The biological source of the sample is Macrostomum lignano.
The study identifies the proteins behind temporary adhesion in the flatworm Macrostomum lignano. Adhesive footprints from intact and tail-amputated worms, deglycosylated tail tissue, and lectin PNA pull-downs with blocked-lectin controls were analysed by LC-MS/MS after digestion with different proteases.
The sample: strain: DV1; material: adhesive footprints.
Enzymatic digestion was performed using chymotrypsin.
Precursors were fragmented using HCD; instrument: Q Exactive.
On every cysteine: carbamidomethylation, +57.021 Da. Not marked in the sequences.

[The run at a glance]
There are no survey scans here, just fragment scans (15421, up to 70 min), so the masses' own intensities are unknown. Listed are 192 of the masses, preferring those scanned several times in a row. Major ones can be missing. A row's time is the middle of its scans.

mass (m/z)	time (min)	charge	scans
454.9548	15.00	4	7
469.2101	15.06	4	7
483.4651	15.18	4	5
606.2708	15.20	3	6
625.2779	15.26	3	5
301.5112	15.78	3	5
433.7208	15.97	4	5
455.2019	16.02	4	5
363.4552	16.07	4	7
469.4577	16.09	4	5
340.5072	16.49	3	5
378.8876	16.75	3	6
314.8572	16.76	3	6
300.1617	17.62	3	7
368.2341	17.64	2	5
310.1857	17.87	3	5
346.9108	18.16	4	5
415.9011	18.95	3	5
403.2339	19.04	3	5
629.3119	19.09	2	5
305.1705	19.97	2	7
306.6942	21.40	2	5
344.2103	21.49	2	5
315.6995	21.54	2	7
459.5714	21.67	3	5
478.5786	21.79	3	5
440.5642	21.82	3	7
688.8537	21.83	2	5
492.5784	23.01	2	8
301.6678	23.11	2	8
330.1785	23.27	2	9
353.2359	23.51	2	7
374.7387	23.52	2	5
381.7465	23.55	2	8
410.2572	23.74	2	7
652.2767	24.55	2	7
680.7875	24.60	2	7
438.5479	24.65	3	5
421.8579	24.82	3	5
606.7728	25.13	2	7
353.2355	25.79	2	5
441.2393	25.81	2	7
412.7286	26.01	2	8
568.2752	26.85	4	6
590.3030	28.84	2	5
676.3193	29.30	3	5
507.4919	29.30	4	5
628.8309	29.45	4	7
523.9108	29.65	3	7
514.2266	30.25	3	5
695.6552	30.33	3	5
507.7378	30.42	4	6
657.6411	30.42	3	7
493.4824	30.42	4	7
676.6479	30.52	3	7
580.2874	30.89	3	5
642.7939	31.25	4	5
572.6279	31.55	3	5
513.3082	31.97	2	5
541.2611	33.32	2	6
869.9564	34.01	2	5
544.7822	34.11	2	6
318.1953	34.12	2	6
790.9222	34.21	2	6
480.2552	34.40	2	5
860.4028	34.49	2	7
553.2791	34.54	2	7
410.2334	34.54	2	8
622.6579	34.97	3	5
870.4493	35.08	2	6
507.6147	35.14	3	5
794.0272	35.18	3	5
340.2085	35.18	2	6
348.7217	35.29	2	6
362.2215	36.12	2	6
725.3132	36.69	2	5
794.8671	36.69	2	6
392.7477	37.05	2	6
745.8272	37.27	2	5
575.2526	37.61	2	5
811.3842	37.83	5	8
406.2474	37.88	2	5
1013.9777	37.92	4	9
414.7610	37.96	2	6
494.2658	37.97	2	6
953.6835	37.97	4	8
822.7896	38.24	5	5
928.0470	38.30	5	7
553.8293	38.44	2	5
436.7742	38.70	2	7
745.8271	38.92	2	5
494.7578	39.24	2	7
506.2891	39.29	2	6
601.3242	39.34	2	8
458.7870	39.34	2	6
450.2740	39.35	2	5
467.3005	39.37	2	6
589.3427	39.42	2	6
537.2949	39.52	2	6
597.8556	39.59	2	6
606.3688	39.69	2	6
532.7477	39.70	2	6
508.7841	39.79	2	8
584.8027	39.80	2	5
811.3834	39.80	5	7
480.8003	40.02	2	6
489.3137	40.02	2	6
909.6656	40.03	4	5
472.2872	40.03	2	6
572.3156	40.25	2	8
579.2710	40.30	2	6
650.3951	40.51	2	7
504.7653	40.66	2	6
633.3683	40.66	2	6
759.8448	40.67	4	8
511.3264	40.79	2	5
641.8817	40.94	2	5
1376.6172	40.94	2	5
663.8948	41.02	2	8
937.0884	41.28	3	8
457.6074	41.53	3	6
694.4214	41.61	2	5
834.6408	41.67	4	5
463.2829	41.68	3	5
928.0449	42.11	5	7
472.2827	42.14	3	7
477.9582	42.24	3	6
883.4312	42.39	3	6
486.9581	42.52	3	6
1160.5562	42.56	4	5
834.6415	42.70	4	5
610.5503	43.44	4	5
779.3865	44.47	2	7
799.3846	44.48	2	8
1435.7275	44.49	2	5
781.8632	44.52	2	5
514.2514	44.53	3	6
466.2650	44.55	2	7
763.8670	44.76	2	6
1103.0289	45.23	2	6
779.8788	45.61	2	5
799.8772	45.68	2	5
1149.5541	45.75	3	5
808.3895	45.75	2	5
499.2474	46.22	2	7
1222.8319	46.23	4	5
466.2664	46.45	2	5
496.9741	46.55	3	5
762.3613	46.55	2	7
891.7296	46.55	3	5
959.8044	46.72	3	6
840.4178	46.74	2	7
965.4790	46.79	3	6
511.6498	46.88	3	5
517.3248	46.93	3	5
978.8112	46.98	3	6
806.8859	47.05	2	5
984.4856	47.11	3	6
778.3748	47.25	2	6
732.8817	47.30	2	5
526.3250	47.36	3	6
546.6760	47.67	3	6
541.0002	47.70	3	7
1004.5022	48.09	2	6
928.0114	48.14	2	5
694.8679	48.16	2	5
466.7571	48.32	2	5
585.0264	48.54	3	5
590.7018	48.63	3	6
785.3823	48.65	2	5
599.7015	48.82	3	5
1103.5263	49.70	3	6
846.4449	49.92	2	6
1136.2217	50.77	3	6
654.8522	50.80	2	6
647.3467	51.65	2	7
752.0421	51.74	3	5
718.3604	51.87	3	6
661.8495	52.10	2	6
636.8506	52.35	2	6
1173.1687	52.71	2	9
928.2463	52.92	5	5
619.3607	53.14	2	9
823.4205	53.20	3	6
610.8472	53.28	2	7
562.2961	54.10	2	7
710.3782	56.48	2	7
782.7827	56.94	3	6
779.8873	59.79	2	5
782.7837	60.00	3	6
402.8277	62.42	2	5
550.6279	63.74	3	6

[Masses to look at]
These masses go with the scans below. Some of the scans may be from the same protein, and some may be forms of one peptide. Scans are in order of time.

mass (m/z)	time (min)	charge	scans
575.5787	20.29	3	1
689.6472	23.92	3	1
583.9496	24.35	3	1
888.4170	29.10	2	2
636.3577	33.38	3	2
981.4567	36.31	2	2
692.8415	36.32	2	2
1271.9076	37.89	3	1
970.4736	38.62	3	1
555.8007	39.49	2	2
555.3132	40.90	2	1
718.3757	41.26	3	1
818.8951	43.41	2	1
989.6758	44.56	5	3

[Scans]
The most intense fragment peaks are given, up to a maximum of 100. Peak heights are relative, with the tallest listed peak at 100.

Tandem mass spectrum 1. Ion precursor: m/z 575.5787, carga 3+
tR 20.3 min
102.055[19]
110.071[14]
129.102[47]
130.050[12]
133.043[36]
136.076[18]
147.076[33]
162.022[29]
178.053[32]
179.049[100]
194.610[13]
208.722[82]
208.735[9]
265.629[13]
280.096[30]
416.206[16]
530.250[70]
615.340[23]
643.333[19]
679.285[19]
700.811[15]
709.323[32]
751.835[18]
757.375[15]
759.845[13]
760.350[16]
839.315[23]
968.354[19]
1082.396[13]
What each peak is:
179.049  y_1+
280.096  y_2+
679.285  y_6+
839.315  y_7+
968.354  y_8+
1082.396  y_9+
416.206  b_3+
530.250  b_4+
265.629  b_4++
643.333  b_5+
757.375  b_6+
615.340  a_5+
102.055  imm. E
133.043  imm. C(cam)
Top candidate: RCVNINECDRGATC
Match probability: 99%
Next best: nothing close

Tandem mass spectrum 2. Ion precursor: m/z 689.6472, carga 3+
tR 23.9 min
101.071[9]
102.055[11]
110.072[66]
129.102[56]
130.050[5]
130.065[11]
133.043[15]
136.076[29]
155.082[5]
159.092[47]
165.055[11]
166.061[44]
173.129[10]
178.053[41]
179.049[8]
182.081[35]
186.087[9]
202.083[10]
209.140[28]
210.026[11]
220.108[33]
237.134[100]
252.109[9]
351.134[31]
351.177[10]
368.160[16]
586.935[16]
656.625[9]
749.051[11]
What each peak is: no ion series assigned
Top candidate: no peptide assigned

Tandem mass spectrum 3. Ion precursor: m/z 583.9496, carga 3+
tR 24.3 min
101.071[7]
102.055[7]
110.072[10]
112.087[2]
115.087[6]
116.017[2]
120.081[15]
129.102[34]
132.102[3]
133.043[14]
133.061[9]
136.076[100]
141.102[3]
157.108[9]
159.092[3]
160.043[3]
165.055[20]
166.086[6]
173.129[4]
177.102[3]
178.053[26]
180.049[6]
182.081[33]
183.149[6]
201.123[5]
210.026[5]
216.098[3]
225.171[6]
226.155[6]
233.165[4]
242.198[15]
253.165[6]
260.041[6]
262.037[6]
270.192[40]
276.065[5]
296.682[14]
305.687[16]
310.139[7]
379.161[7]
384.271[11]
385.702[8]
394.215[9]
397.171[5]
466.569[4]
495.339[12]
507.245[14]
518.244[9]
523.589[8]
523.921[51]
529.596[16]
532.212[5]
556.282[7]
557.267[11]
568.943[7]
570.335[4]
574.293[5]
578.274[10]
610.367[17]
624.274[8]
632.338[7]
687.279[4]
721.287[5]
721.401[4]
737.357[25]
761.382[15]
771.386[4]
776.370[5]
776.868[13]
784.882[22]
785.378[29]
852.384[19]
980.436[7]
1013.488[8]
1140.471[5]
What each peak is:
182.081  y_1+
624.274  y_5+
737.357  y_6+
852.384  y_7+
980.436  y_8+
1140.471  y_9+
270.192  b_2+
495.339  b_4+
610.367  b_5+
305.687  b_5++
385.702  b_6++
1013.488  b_8+
507.245  b_8++
784.882  b_13++
253.165  b_2-NH3+
296.682  b_5-H2O++
776.370  b_13-NH3++
242.198  a_2+
578.274  precursor-NH3+++
226.155  internal PK
276.065  internal DC
101.071  imm. Q
112.087  imm. R-NH3
133.043  imm. C(cam)
136.076  imm. Y
785.378  b_13++ 13C
Top candidate: RIPKDCQDIRDGNY
Match probability: 99%
Next best: nothing close

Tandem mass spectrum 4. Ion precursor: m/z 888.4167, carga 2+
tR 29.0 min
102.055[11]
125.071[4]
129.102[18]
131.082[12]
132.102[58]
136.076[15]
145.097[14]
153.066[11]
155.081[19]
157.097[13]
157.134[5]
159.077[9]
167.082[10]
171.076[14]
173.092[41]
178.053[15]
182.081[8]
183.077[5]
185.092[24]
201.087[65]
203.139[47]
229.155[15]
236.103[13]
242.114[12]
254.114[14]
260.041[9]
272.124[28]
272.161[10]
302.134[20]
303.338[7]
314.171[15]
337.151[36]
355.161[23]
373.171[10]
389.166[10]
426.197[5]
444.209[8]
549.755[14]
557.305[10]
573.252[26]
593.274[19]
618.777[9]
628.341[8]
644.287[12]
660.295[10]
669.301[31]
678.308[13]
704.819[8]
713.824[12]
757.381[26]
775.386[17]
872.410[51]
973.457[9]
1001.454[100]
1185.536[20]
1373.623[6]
What each peak is:
132.102  y_1+
203.139  y_2+
775.386  y_8+
159.077  b_2+
272.161  b_3+
557.305  b_5+
628.341  b_6+
757.381  b_7+
872.410  b_8+
1001.454  b_9+
549.755  b_10++
1185.536  b_11+
593.274  b_11++
1373.623  b_13+
314.171  y_3-H2O+
678.308  b_13-H2O++
713.824  b_14-H2O++
131.082  a_2+
973.457  a_9+
145.097  internal TA-CO
155.081  internal TA-H2O
157.097  internal PS-CO
167.082  internal PS-H2O
173.092  internal TA
183.077  internal AE-H2O
185.092  internal PS
201.087  internal AE
254.114  internal PSS-H2O
272.124  internal PSS
302.134  internal TAE
373.171  internal PSST
389.166  internal STAE
444.209  internal PSSTA
573.252  internal PSSTAE
102.055  imm. E
Top candidate: SAIERAEDEPSSTAEAL
Match probability: 99%
Next best: nothing close

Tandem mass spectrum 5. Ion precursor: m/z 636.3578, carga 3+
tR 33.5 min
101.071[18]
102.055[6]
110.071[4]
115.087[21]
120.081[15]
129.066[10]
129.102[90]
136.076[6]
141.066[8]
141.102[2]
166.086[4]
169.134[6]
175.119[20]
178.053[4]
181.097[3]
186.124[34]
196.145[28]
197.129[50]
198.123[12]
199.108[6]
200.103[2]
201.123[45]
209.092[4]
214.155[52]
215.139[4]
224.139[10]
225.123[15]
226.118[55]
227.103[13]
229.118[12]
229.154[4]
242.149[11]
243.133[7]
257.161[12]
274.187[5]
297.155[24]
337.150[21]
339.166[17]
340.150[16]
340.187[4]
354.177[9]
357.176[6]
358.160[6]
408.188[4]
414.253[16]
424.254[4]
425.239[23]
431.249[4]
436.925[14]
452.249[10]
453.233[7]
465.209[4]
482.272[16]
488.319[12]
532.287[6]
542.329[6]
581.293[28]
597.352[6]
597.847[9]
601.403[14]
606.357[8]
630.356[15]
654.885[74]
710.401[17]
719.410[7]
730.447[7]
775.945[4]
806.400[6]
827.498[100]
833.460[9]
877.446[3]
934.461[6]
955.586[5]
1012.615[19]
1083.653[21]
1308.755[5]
What each peak is:
175.119  y_1+
274.187  y_2+
488.319  y_4+
601.403  y_5+
730.447  y_6+
827.498  y_7+
414.253  y_7++
955.586  y_8+
1012.615  y_9+
1083.653  y_10+
542.329  y_10++
606.357  y_11++
1308.755  y_12+
654.885  y_12++
719.410  y_13++
775.945  y_14++
833.460  y_15++
242.149  b_2+
357.176  b_3+
257.161  y_2-NH3+
597.352  y_11-H2O++
597.847  y_11-NH3++
710.401  y_13-H2O++
224.139  b_2-H2O+
225.123  b_2-NH3+
339.166  b_3-H2O+
340.150  b_3-NH3+
452.249  b_4-H2O+
453.233  b_4-NH3+
581.293  b_5-H2O+
806.400  b_7-H2O+
877.446  b_8-H2O+
934.461  b_9-H2O+
101.071  a_1+
214.155  a_2+
630.356  precursor-H2O+++
129.066  internal AG
186.124  internal GK
197.129  internal IT-H2O
198.123  internal PQ-CO
199.108  internal EP-CO
200.103  internal QA
201.123  internal LD-CO
209.092  internal EP-H2O
215.139  internal IT
226.118  internal PQ
227.103  internal EP
229.118  internal LD
243.133  internal IE
297.155  internal PQA
340.187  internal IEP
354.177  internal PQAG
358.160  internal DIE
482.272  internal PQAGK
102.055  imm. E
Top candidate: QLDIEPQAGKPEITIVR
Match probability: 99%
Next best: nothing close

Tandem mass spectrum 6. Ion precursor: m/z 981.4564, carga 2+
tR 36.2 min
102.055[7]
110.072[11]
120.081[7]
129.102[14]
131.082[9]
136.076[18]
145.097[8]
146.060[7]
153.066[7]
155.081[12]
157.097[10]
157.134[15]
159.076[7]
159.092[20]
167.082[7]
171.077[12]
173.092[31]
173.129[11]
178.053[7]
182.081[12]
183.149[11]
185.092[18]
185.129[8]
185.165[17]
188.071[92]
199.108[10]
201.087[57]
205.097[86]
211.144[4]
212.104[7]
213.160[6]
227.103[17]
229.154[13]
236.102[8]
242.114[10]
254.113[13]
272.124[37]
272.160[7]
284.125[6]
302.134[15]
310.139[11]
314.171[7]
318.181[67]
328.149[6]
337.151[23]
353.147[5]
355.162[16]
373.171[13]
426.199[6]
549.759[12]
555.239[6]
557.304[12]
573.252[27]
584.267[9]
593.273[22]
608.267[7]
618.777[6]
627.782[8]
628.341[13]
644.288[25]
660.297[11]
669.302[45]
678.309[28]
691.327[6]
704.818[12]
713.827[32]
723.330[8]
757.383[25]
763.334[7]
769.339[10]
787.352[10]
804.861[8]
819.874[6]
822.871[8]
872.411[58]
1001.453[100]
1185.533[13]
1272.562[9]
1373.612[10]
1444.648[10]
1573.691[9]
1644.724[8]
Relative to scan 4, this peptide measures about 186.08 Da heavier. Shared peaks include that scan's b_6+, b_7+, b_8+, b_9+, b_10++, b_11+, b_11++ and b_13+. Shifted by that mass: that scan's y_1+ to 318.181 (y_2+ here).
What each peak is:
205.097  y_1+
318.181  y_2+
159.076  b_2+
272.160  b_3+
557.304  b_5+
628.341  b_6+
757.383  b_7+
872.411  b_8+
1001.453  b_9+
549.759  b_10++
1185.533  b_11+
593.273  b_11++
1272.562  b_12+
1373.612  b_13+
1444.648  b_14+
1573.691  b_15+
787.352  b_15++
1644.724  b_16+
822.871  b_16++
584.267  b_11-H2O++
627.782  b_12-H2O++
678.309  b_13-H2O++
713.827  b_14-H2O++
131.082  a_2+
145.097  internal TA-CO
155.081  internal TA-H2O
157.097  internal PS-CO
157.134  internal AI-CO
167.082  internal PS-H2O
173.092  internal TA
185.092  internal PS
185.129  internal AI
199.108  internal EP-CO
201.087  internal AE
227.103  internal EP
254.113  internal PSS-H2O
272.124  internal PSS
284.125  internal TAE-H2O
302.134  internal TAE
314.171  internal AIE
373.171  internal PSST
573.252  internal PSSTAE
102.055  imm. E
159.092  imm. W
Top candidate: SAIERAEDEPSSTAEALW
Match probability: 99%
Next best: nothing close

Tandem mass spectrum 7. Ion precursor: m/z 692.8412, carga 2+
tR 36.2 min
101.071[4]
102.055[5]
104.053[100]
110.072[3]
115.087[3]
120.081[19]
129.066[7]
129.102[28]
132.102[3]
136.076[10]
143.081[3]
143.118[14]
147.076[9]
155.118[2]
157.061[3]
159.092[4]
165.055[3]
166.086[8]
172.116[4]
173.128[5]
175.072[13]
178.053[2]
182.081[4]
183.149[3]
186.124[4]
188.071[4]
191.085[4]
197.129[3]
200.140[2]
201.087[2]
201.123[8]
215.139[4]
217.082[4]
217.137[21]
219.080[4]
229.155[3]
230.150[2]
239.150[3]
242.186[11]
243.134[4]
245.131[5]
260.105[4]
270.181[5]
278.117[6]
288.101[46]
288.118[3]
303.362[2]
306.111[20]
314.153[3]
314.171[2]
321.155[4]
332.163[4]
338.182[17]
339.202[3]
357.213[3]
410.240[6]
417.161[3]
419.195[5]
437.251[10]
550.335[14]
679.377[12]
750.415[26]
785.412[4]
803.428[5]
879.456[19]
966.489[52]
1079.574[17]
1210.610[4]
What each peak is:
182.081  y_1+
338.182  y_2+
437.251  y_3+
550.335  y_4+
679.377  y_5+
750.415  y_6+
879.456  y_7+
966.489  y_8+
1079.574  y_9+
1210.610  y_10+
175.072  b_2+
306.111  b_3+
419.195  b_4+
321.155  y_2-NH3+
157.061  b_2-H2O+
288.101  b_3-H2O+
147.076  a_2+
278.117  a_3+
173.128  internal LS-CO
191.085  internal SM-CO
201.087  internal EA
201.123  internal LS
215.139  internal EI-CO
217.082  internal SE
217.137  internal ML-CO
219.080  internal SM
243.134  internal EI
245.131  internal ML
288.118  internal SEA
314.153  internal SML-H2O
314.171  internal AEI
332.163  internal SML
417.161  internal SEAE
102.055  imm. E
104.053  imm. M
136.076  imm. Y
Top candidate: SSMLSEAEIVRY
Match probability: 99%
Next best: nothing close

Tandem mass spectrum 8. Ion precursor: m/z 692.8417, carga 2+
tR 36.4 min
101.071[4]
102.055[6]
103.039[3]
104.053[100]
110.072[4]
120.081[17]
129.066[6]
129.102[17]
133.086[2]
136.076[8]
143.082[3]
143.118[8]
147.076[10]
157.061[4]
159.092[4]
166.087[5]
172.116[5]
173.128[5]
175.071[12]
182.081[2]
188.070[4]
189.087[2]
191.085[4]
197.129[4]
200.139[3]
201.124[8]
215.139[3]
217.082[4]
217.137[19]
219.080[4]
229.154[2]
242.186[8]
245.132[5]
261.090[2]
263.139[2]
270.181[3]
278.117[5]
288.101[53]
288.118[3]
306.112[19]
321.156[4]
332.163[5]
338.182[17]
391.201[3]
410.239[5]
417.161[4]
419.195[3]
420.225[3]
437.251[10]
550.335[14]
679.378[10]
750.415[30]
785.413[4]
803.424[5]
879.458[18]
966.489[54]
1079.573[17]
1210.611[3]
The same precursor as scan 7 and at about the same time. Shared peaks include that scan's y_3+, y_4+, y_5+, y_6+, y_7+, y_8+, y_9+ and y_10+.
What each peak is:
182.081  y_1+
338.182  y_2+
437.251  y_3+
550.335  y_4+
679.378  y_5+
750.415  y_6+
879.458  y_7+
966.489  y_8+
1079.573  y_9+
1210.611  y_10+
175.071  b_2+
306.112  b_3+
419.195  b_4+
321.156  y_2-NH3+
420.225  y_3-NH3+
157.061  b_2-H2O+
288.101  b_3-H2O+
147.076  a_2+
278.117  a_3+
391.201  a_4+
173.128  internal LS-CO
189.087  internal SE-CO
191.085  internal SM-CO
201.124  internal LS
217.082  internal SE
217.137  internal ML-CO
219.080  internal SM
245.132  internal ML
288.118  internal SEA
332.163  internal SML
417.161  internal SEAE
102.055  imm. E
104.053  imm. M
136.076  imm. Y
Top candidate: SSMLSEAEIVRY
Match probability: 99%
Next best: nothing close

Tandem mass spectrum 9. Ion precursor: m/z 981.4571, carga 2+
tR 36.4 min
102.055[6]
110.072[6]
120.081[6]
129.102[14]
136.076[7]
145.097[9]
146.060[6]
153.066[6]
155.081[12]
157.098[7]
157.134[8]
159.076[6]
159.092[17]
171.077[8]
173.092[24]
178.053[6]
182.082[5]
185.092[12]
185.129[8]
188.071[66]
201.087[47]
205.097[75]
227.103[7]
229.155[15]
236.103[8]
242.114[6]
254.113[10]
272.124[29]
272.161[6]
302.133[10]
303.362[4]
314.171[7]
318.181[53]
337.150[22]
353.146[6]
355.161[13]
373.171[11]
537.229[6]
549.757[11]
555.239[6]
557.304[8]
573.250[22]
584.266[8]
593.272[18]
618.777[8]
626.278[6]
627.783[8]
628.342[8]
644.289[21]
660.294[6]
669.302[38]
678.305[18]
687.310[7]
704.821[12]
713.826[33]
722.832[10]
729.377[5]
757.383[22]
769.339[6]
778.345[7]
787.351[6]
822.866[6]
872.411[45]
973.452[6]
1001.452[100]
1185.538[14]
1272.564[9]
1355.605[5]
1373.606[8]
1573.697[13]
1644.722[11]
Same precursor as scan 6 and at about the same time. Shared peaks include that scan's b_12+, b_13+, b_15+, b_15++, b_16+, b_16++, y_1+ and y_2+.
What each peak is:
205.097  y_1+
318.181  y_2+
159.076  b_2+
272.161  b_3+
557.304  b_5+
628.342  b_6+
757.383  b_7+
872.411  b_8+
1001.452  b_9+
549.757  b_10++
1185.538  b_11+
593.272  b_11++
1272.564  b_12+
1373.606  b_13+
687.310  b_13++
722.832  b_14++
1573.697  b_15+
787.351  b_15++
1644.722  b_16+
822.866  b_16++
584.266  b_11-H2O++
627.783  b_12-H2O++
1355.605  b_13-H2O+
678.305  b_13-H2O++
713.826  b_14-H2O++
778.345  b_15-H2O++
973.452  a_9+
145.097  internal TA-CO
155.081  internal TA-H2O
157.098  internal PS-CO
157.134  internal AI-CO
173.092  internal TA
185.092  internal PS
185.129  internal AI
201.087  internal AE
227.103  internal EP
254.113  internal PSS-H2O
272.124  internal PSS
302.133  internal TAE
314.171  internal AIE
373.171  internal PSST
573.250  internal PSSTAE
102.055  imm. E
159.092  imm. W
Top candidate: SAIERAEDEPSSTAEALW
Match probability: 99%
Next best: nothing close

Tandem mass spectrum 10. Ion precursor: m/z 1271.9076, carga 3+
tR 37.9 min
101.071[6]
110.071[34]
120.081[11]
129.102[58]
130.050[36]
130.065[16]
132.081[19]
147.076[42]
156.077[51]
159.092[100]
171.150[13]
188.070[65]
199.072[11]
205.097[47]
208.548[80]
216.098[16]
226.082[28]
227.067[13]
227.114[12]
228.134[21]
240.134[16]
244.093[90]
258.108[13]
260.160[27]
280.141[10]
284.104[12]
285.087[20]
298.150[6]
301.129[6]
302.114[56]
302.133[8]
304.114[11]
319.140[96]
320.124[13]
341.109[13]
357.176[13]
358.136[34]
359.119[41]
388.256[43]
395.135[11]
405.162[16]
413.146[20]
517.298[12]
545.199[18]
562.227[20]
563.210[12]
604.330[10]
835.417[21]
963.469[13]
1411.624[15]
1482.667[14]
What each peak is: no ion series assigned
Top candidate: no peptide assigned

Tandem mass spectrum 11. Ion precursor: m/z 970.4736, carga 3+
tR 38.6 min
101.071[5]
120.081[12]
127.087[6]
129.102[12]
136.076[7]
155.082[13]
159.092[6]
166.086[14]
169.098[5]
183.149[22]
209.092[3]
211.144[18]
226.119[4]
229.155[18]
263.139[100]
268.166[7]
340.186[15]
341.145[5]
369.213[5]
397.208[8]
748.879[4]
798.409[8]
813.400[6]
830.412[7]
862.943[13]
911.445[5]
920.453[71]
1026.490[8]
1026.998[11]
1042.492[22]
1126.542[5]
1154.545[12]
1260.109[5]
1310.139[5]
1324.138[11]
What each peak is:
166.086  y_1+
263.139  y_2+
830.412  b_8+
1042.492  b_10+
813.400  b_16++
862.943  b_17++
920.453  b_18++
1026.490  b_20++
1154.545  b_23++
1324.138  b_26++
911.445  b_18-H2O++
127.087  internal GP-CO
155.082  internal GP
183.149  internal PL-CO
211.144  internal PL
226.119  internal AGP
268.166  internal GPL
340.186  internal PLE
341.145  internal PDQ
397.208  internal GPLE
101.071  imm. Q
120.081  imm. F
136.076  imm. Y
1026.998  b_20++ 13C
Top candidate: SARGTPPYPN(deam)GRGELAVDPDQAGPLEPF
Match probability: 90%
Next best: nothing close

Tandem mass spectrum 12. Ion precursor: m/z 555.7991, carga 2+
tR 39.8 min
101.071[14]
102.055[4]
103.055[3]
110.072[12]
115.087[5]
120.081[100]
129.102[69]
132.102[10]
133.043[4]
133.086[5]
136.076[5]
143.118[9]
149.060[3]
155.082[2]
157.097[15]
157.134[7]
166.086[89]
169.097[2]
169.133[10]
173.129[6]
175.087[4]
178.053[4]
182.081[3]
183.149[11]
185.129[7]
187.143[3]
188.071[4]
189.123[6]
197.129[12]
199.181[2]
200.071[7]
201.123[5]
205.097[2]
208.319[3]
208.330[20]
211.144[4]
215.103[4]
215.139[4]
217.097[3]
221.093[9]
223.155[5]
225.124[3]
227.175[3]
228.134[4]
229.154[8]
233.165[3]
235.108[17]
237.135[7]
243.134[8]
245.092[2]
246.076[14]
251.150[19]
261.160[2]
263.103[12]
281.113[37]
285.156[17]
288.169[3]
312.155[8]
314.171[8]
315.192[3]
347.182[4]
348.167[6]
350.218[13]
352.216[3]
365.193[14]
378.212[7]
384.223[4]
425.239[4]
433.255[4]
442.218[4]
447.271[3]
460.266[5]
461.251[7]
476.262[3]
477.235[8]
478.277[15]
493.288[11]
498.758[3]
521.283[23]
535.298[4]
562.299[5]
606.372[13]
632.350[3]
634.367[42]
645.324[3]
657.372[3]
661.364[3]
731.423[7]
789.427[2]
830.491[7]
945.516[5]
What each peak is:
166.086  y_1+
281.113  y_2+
477.235  y_4+
157.097  b_2+
285.156  b_3+
384.223  b_4+
521.283  b_5+
634.367  b_6+
731.423  b_7+
830.491  b_8+
945.516  b_9+
263.103  y_2-H2O+
129.102  a_2+
493.288  a_5+
606.372  a_6+
169.133  internal PV-CO
183.149  internal LP-CO
197.129  internal PV
211.144  internal LP
215.103  internal VD
223.155  internal HL-CO
228.134  internal VQ
237.135  internal VH
251.150  internal HL
312.155  internal PVD
350.218  internal VHL
365.193  internal QVH
425.239  internal LPVD
447.271  internal VHLP
478.277  internal QVHL
101.071  imm. Q
110.072  imm. H
120.081  imm. F
Top candidate: GVQVHLPVDF
Match probability: 98%
Next best: nothing close

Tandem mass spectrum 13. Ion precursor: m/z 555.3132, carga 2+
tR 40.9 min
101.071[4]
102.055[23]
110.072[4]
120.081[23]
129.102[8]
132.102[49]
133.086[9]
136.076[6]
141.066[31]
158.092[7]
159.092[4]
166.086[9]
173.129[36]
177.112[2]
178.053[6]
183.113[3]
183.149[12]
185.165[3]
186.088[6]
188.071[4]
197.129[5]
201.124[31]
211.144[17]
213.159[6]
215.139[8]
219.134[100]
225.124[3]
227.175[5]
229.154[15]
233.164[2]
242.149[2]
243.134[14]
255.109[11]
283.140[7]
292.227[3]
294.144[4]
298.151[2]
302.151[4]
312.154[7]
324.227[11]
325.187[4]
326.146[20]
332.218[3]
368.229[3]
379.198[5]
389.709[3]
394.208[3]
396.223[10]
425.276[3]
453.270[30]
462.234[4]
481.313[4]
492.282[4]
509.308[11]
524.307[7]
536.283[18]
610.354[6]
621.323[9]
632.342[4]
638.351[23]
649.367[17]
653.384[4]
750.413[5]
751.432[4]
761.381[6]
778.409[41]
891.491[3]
What each peak is: no ion series assigned
Top candidate: none found

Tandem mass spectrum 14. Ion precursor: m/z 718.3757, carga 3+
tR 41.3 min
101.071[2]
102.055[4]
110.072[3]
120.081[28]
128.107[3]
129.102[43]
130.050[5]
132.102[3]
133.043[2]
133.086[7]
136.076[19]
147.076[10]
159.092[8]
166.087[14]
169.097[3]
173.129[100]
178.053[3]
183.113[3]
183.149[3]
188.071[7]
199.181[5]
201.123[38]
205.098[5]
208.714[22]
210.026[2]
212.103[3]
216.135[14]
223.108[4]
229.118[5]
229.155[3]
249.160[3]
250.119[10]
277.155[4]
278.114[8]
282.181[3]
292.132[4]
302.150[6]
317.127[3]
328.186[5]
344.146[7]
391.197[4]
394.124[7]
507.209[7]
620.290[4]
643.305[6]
What each peak is: no ion series assigned
Top candidate: no reliable match

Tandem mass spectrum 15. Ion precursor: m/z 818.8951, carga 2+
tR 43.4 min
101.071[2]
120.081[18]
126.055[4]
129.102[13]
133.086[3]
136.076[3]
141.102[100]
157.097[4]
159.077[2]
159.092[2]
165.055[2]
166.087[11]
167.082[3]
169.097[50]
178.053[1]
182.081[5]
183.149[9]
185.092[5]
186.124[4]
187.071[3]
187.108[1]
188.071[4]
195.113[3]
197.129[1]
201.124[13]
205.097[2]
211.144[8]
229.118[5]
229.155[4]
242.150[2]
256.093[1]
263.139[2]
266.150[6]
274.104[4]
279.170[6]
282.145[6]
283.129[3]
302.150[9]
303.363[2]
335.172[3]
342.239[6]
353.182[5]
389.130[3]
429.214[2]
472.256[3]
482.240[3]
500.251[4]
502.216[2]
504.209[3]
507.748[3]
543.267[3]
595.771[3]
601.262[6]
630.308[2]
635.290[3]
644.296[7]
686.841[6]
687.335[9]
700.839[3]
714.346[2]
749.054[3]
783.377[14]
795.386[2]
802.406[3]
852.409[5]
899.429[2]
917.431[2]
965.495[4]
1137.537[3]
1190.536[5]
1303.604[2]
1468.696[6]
What each peak is:
166.087  y_1+
279.170  y_2+
795.386  y_7+
852.409  y_8+
965.495  y_9+
1137.537  y_11+
1468.696  y_14+
783.377  y_15++
169.097  b_2+
266.150  b_3+
353.182  b_4+
500.251  b_5+
543.267  b_11++
335.172  b_4-H2O+
482.240  b_5-H2O+
141.102  a_2+
472.256  a_5+
157.097  internal PS-CO
159.077  internal AS
167.082  internal PS-H2O
185.092  internal PS
186.124  internal GK
187.071  internal DA
195.113  internal PP
201.124  internal DL-CO
205.097  internal FG
229.118  internal DL
256.093  internal DAS-H2O
274.104  internal DAS
282.145  internal PPS
389.130  internal DASD
429.214  internal PPSF
504.209  internal PSFGD
601.262  internal PPSFGD
120.081  imm. F
Top candidate: APPSFGDLGKDASDLF
Match probability: 99%
Next best: nothing close

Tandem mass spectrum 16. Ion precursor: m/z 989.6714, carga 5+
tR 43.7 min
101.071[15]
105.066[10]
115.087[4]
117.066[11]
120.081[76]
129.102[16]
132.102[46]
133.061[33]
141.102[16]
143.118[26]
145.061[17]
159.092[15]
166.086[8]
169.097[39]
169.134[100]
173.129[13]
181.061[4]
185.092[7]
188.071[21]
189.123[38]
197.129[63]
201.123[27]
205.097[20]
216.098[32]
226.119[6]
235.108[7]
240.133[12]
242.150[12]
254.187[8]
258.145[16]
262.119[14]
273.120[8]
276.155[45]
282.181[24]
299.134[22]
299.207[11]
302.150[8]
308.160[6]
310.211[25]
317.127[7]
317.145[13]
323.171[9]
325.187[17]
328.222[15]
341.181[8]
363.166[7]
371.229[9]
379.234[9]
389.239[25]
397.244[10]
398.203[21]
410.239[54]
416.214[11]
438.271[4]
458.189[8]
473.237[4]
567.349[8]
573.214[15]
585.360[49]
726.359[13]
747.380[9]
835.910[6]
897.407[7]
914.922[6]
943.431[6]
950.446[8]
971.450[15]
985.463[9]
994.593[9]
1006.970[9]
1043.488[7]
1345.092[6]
What each peak is: no ion series assigned
Top candidate: not identified

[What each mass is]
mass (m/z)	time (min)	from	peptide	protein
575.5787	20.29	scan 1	RCVNINECDRGATC	Uncharacterized protein (A0A267GDJ0)
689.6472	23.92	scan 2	no label	-
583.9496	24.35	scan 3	RIPKDCQDIRDGNY	Uncharacterized protein (A0A267GDJ0)
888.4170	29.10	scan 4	SAIERAEDEPSSTAEAL	VWFD domain-containing protein (A0A267G4B8)
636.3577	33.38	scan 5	QLDIEPQAGKPEITIVR	VWFD domain-containing protein (A0A267G4B8)
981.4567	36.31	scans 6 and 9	SAIERAEDEPSSTAEALW	VWFD domain-containing protein (A0A267G4B8)
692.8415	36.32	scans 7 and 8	SSMLSEAEIVRY	VWFD domain-containing protein (A0A267G4B8)
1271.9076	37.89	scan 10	no label	-
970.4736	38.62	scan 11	SARGTPPYPN(deam)GRGELAVDPDQAGPLEPF	Uncharacterized protein (A0A267GDJ0)
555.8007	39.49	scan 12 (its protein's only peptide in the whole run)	GVQVHLPVDF	Phosphoglycerate kinase (A0A267EWT1) (rests on one peptide)
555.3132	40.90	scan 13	no label	-
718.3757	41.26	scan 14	no label	-
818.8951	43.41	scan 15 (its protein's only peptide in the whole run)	APPSFGDLGKDASDLF	Uncharacterized protein (A0A267G065) (rests on one peptide)
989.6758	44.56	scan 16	no label	-

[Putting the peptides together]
- Scans 1, 3 and 11: 3 peptides of Uncharacterized protein (BOX15_Mlig025420g2, A0A267GDJ0). These scans cover residues 493-506, 693-720 and 3386-3399 of its 4265 residues.
- Scans 4, 5, 6, 7, 8 and 9: 4 peptides of VWFD domain-containing protein (BOX15_Mlig008746g5, A0A267G4B8). These scans cover residues 2057-2073, 2119-2130 and 2135-2152 of its 2152 residues.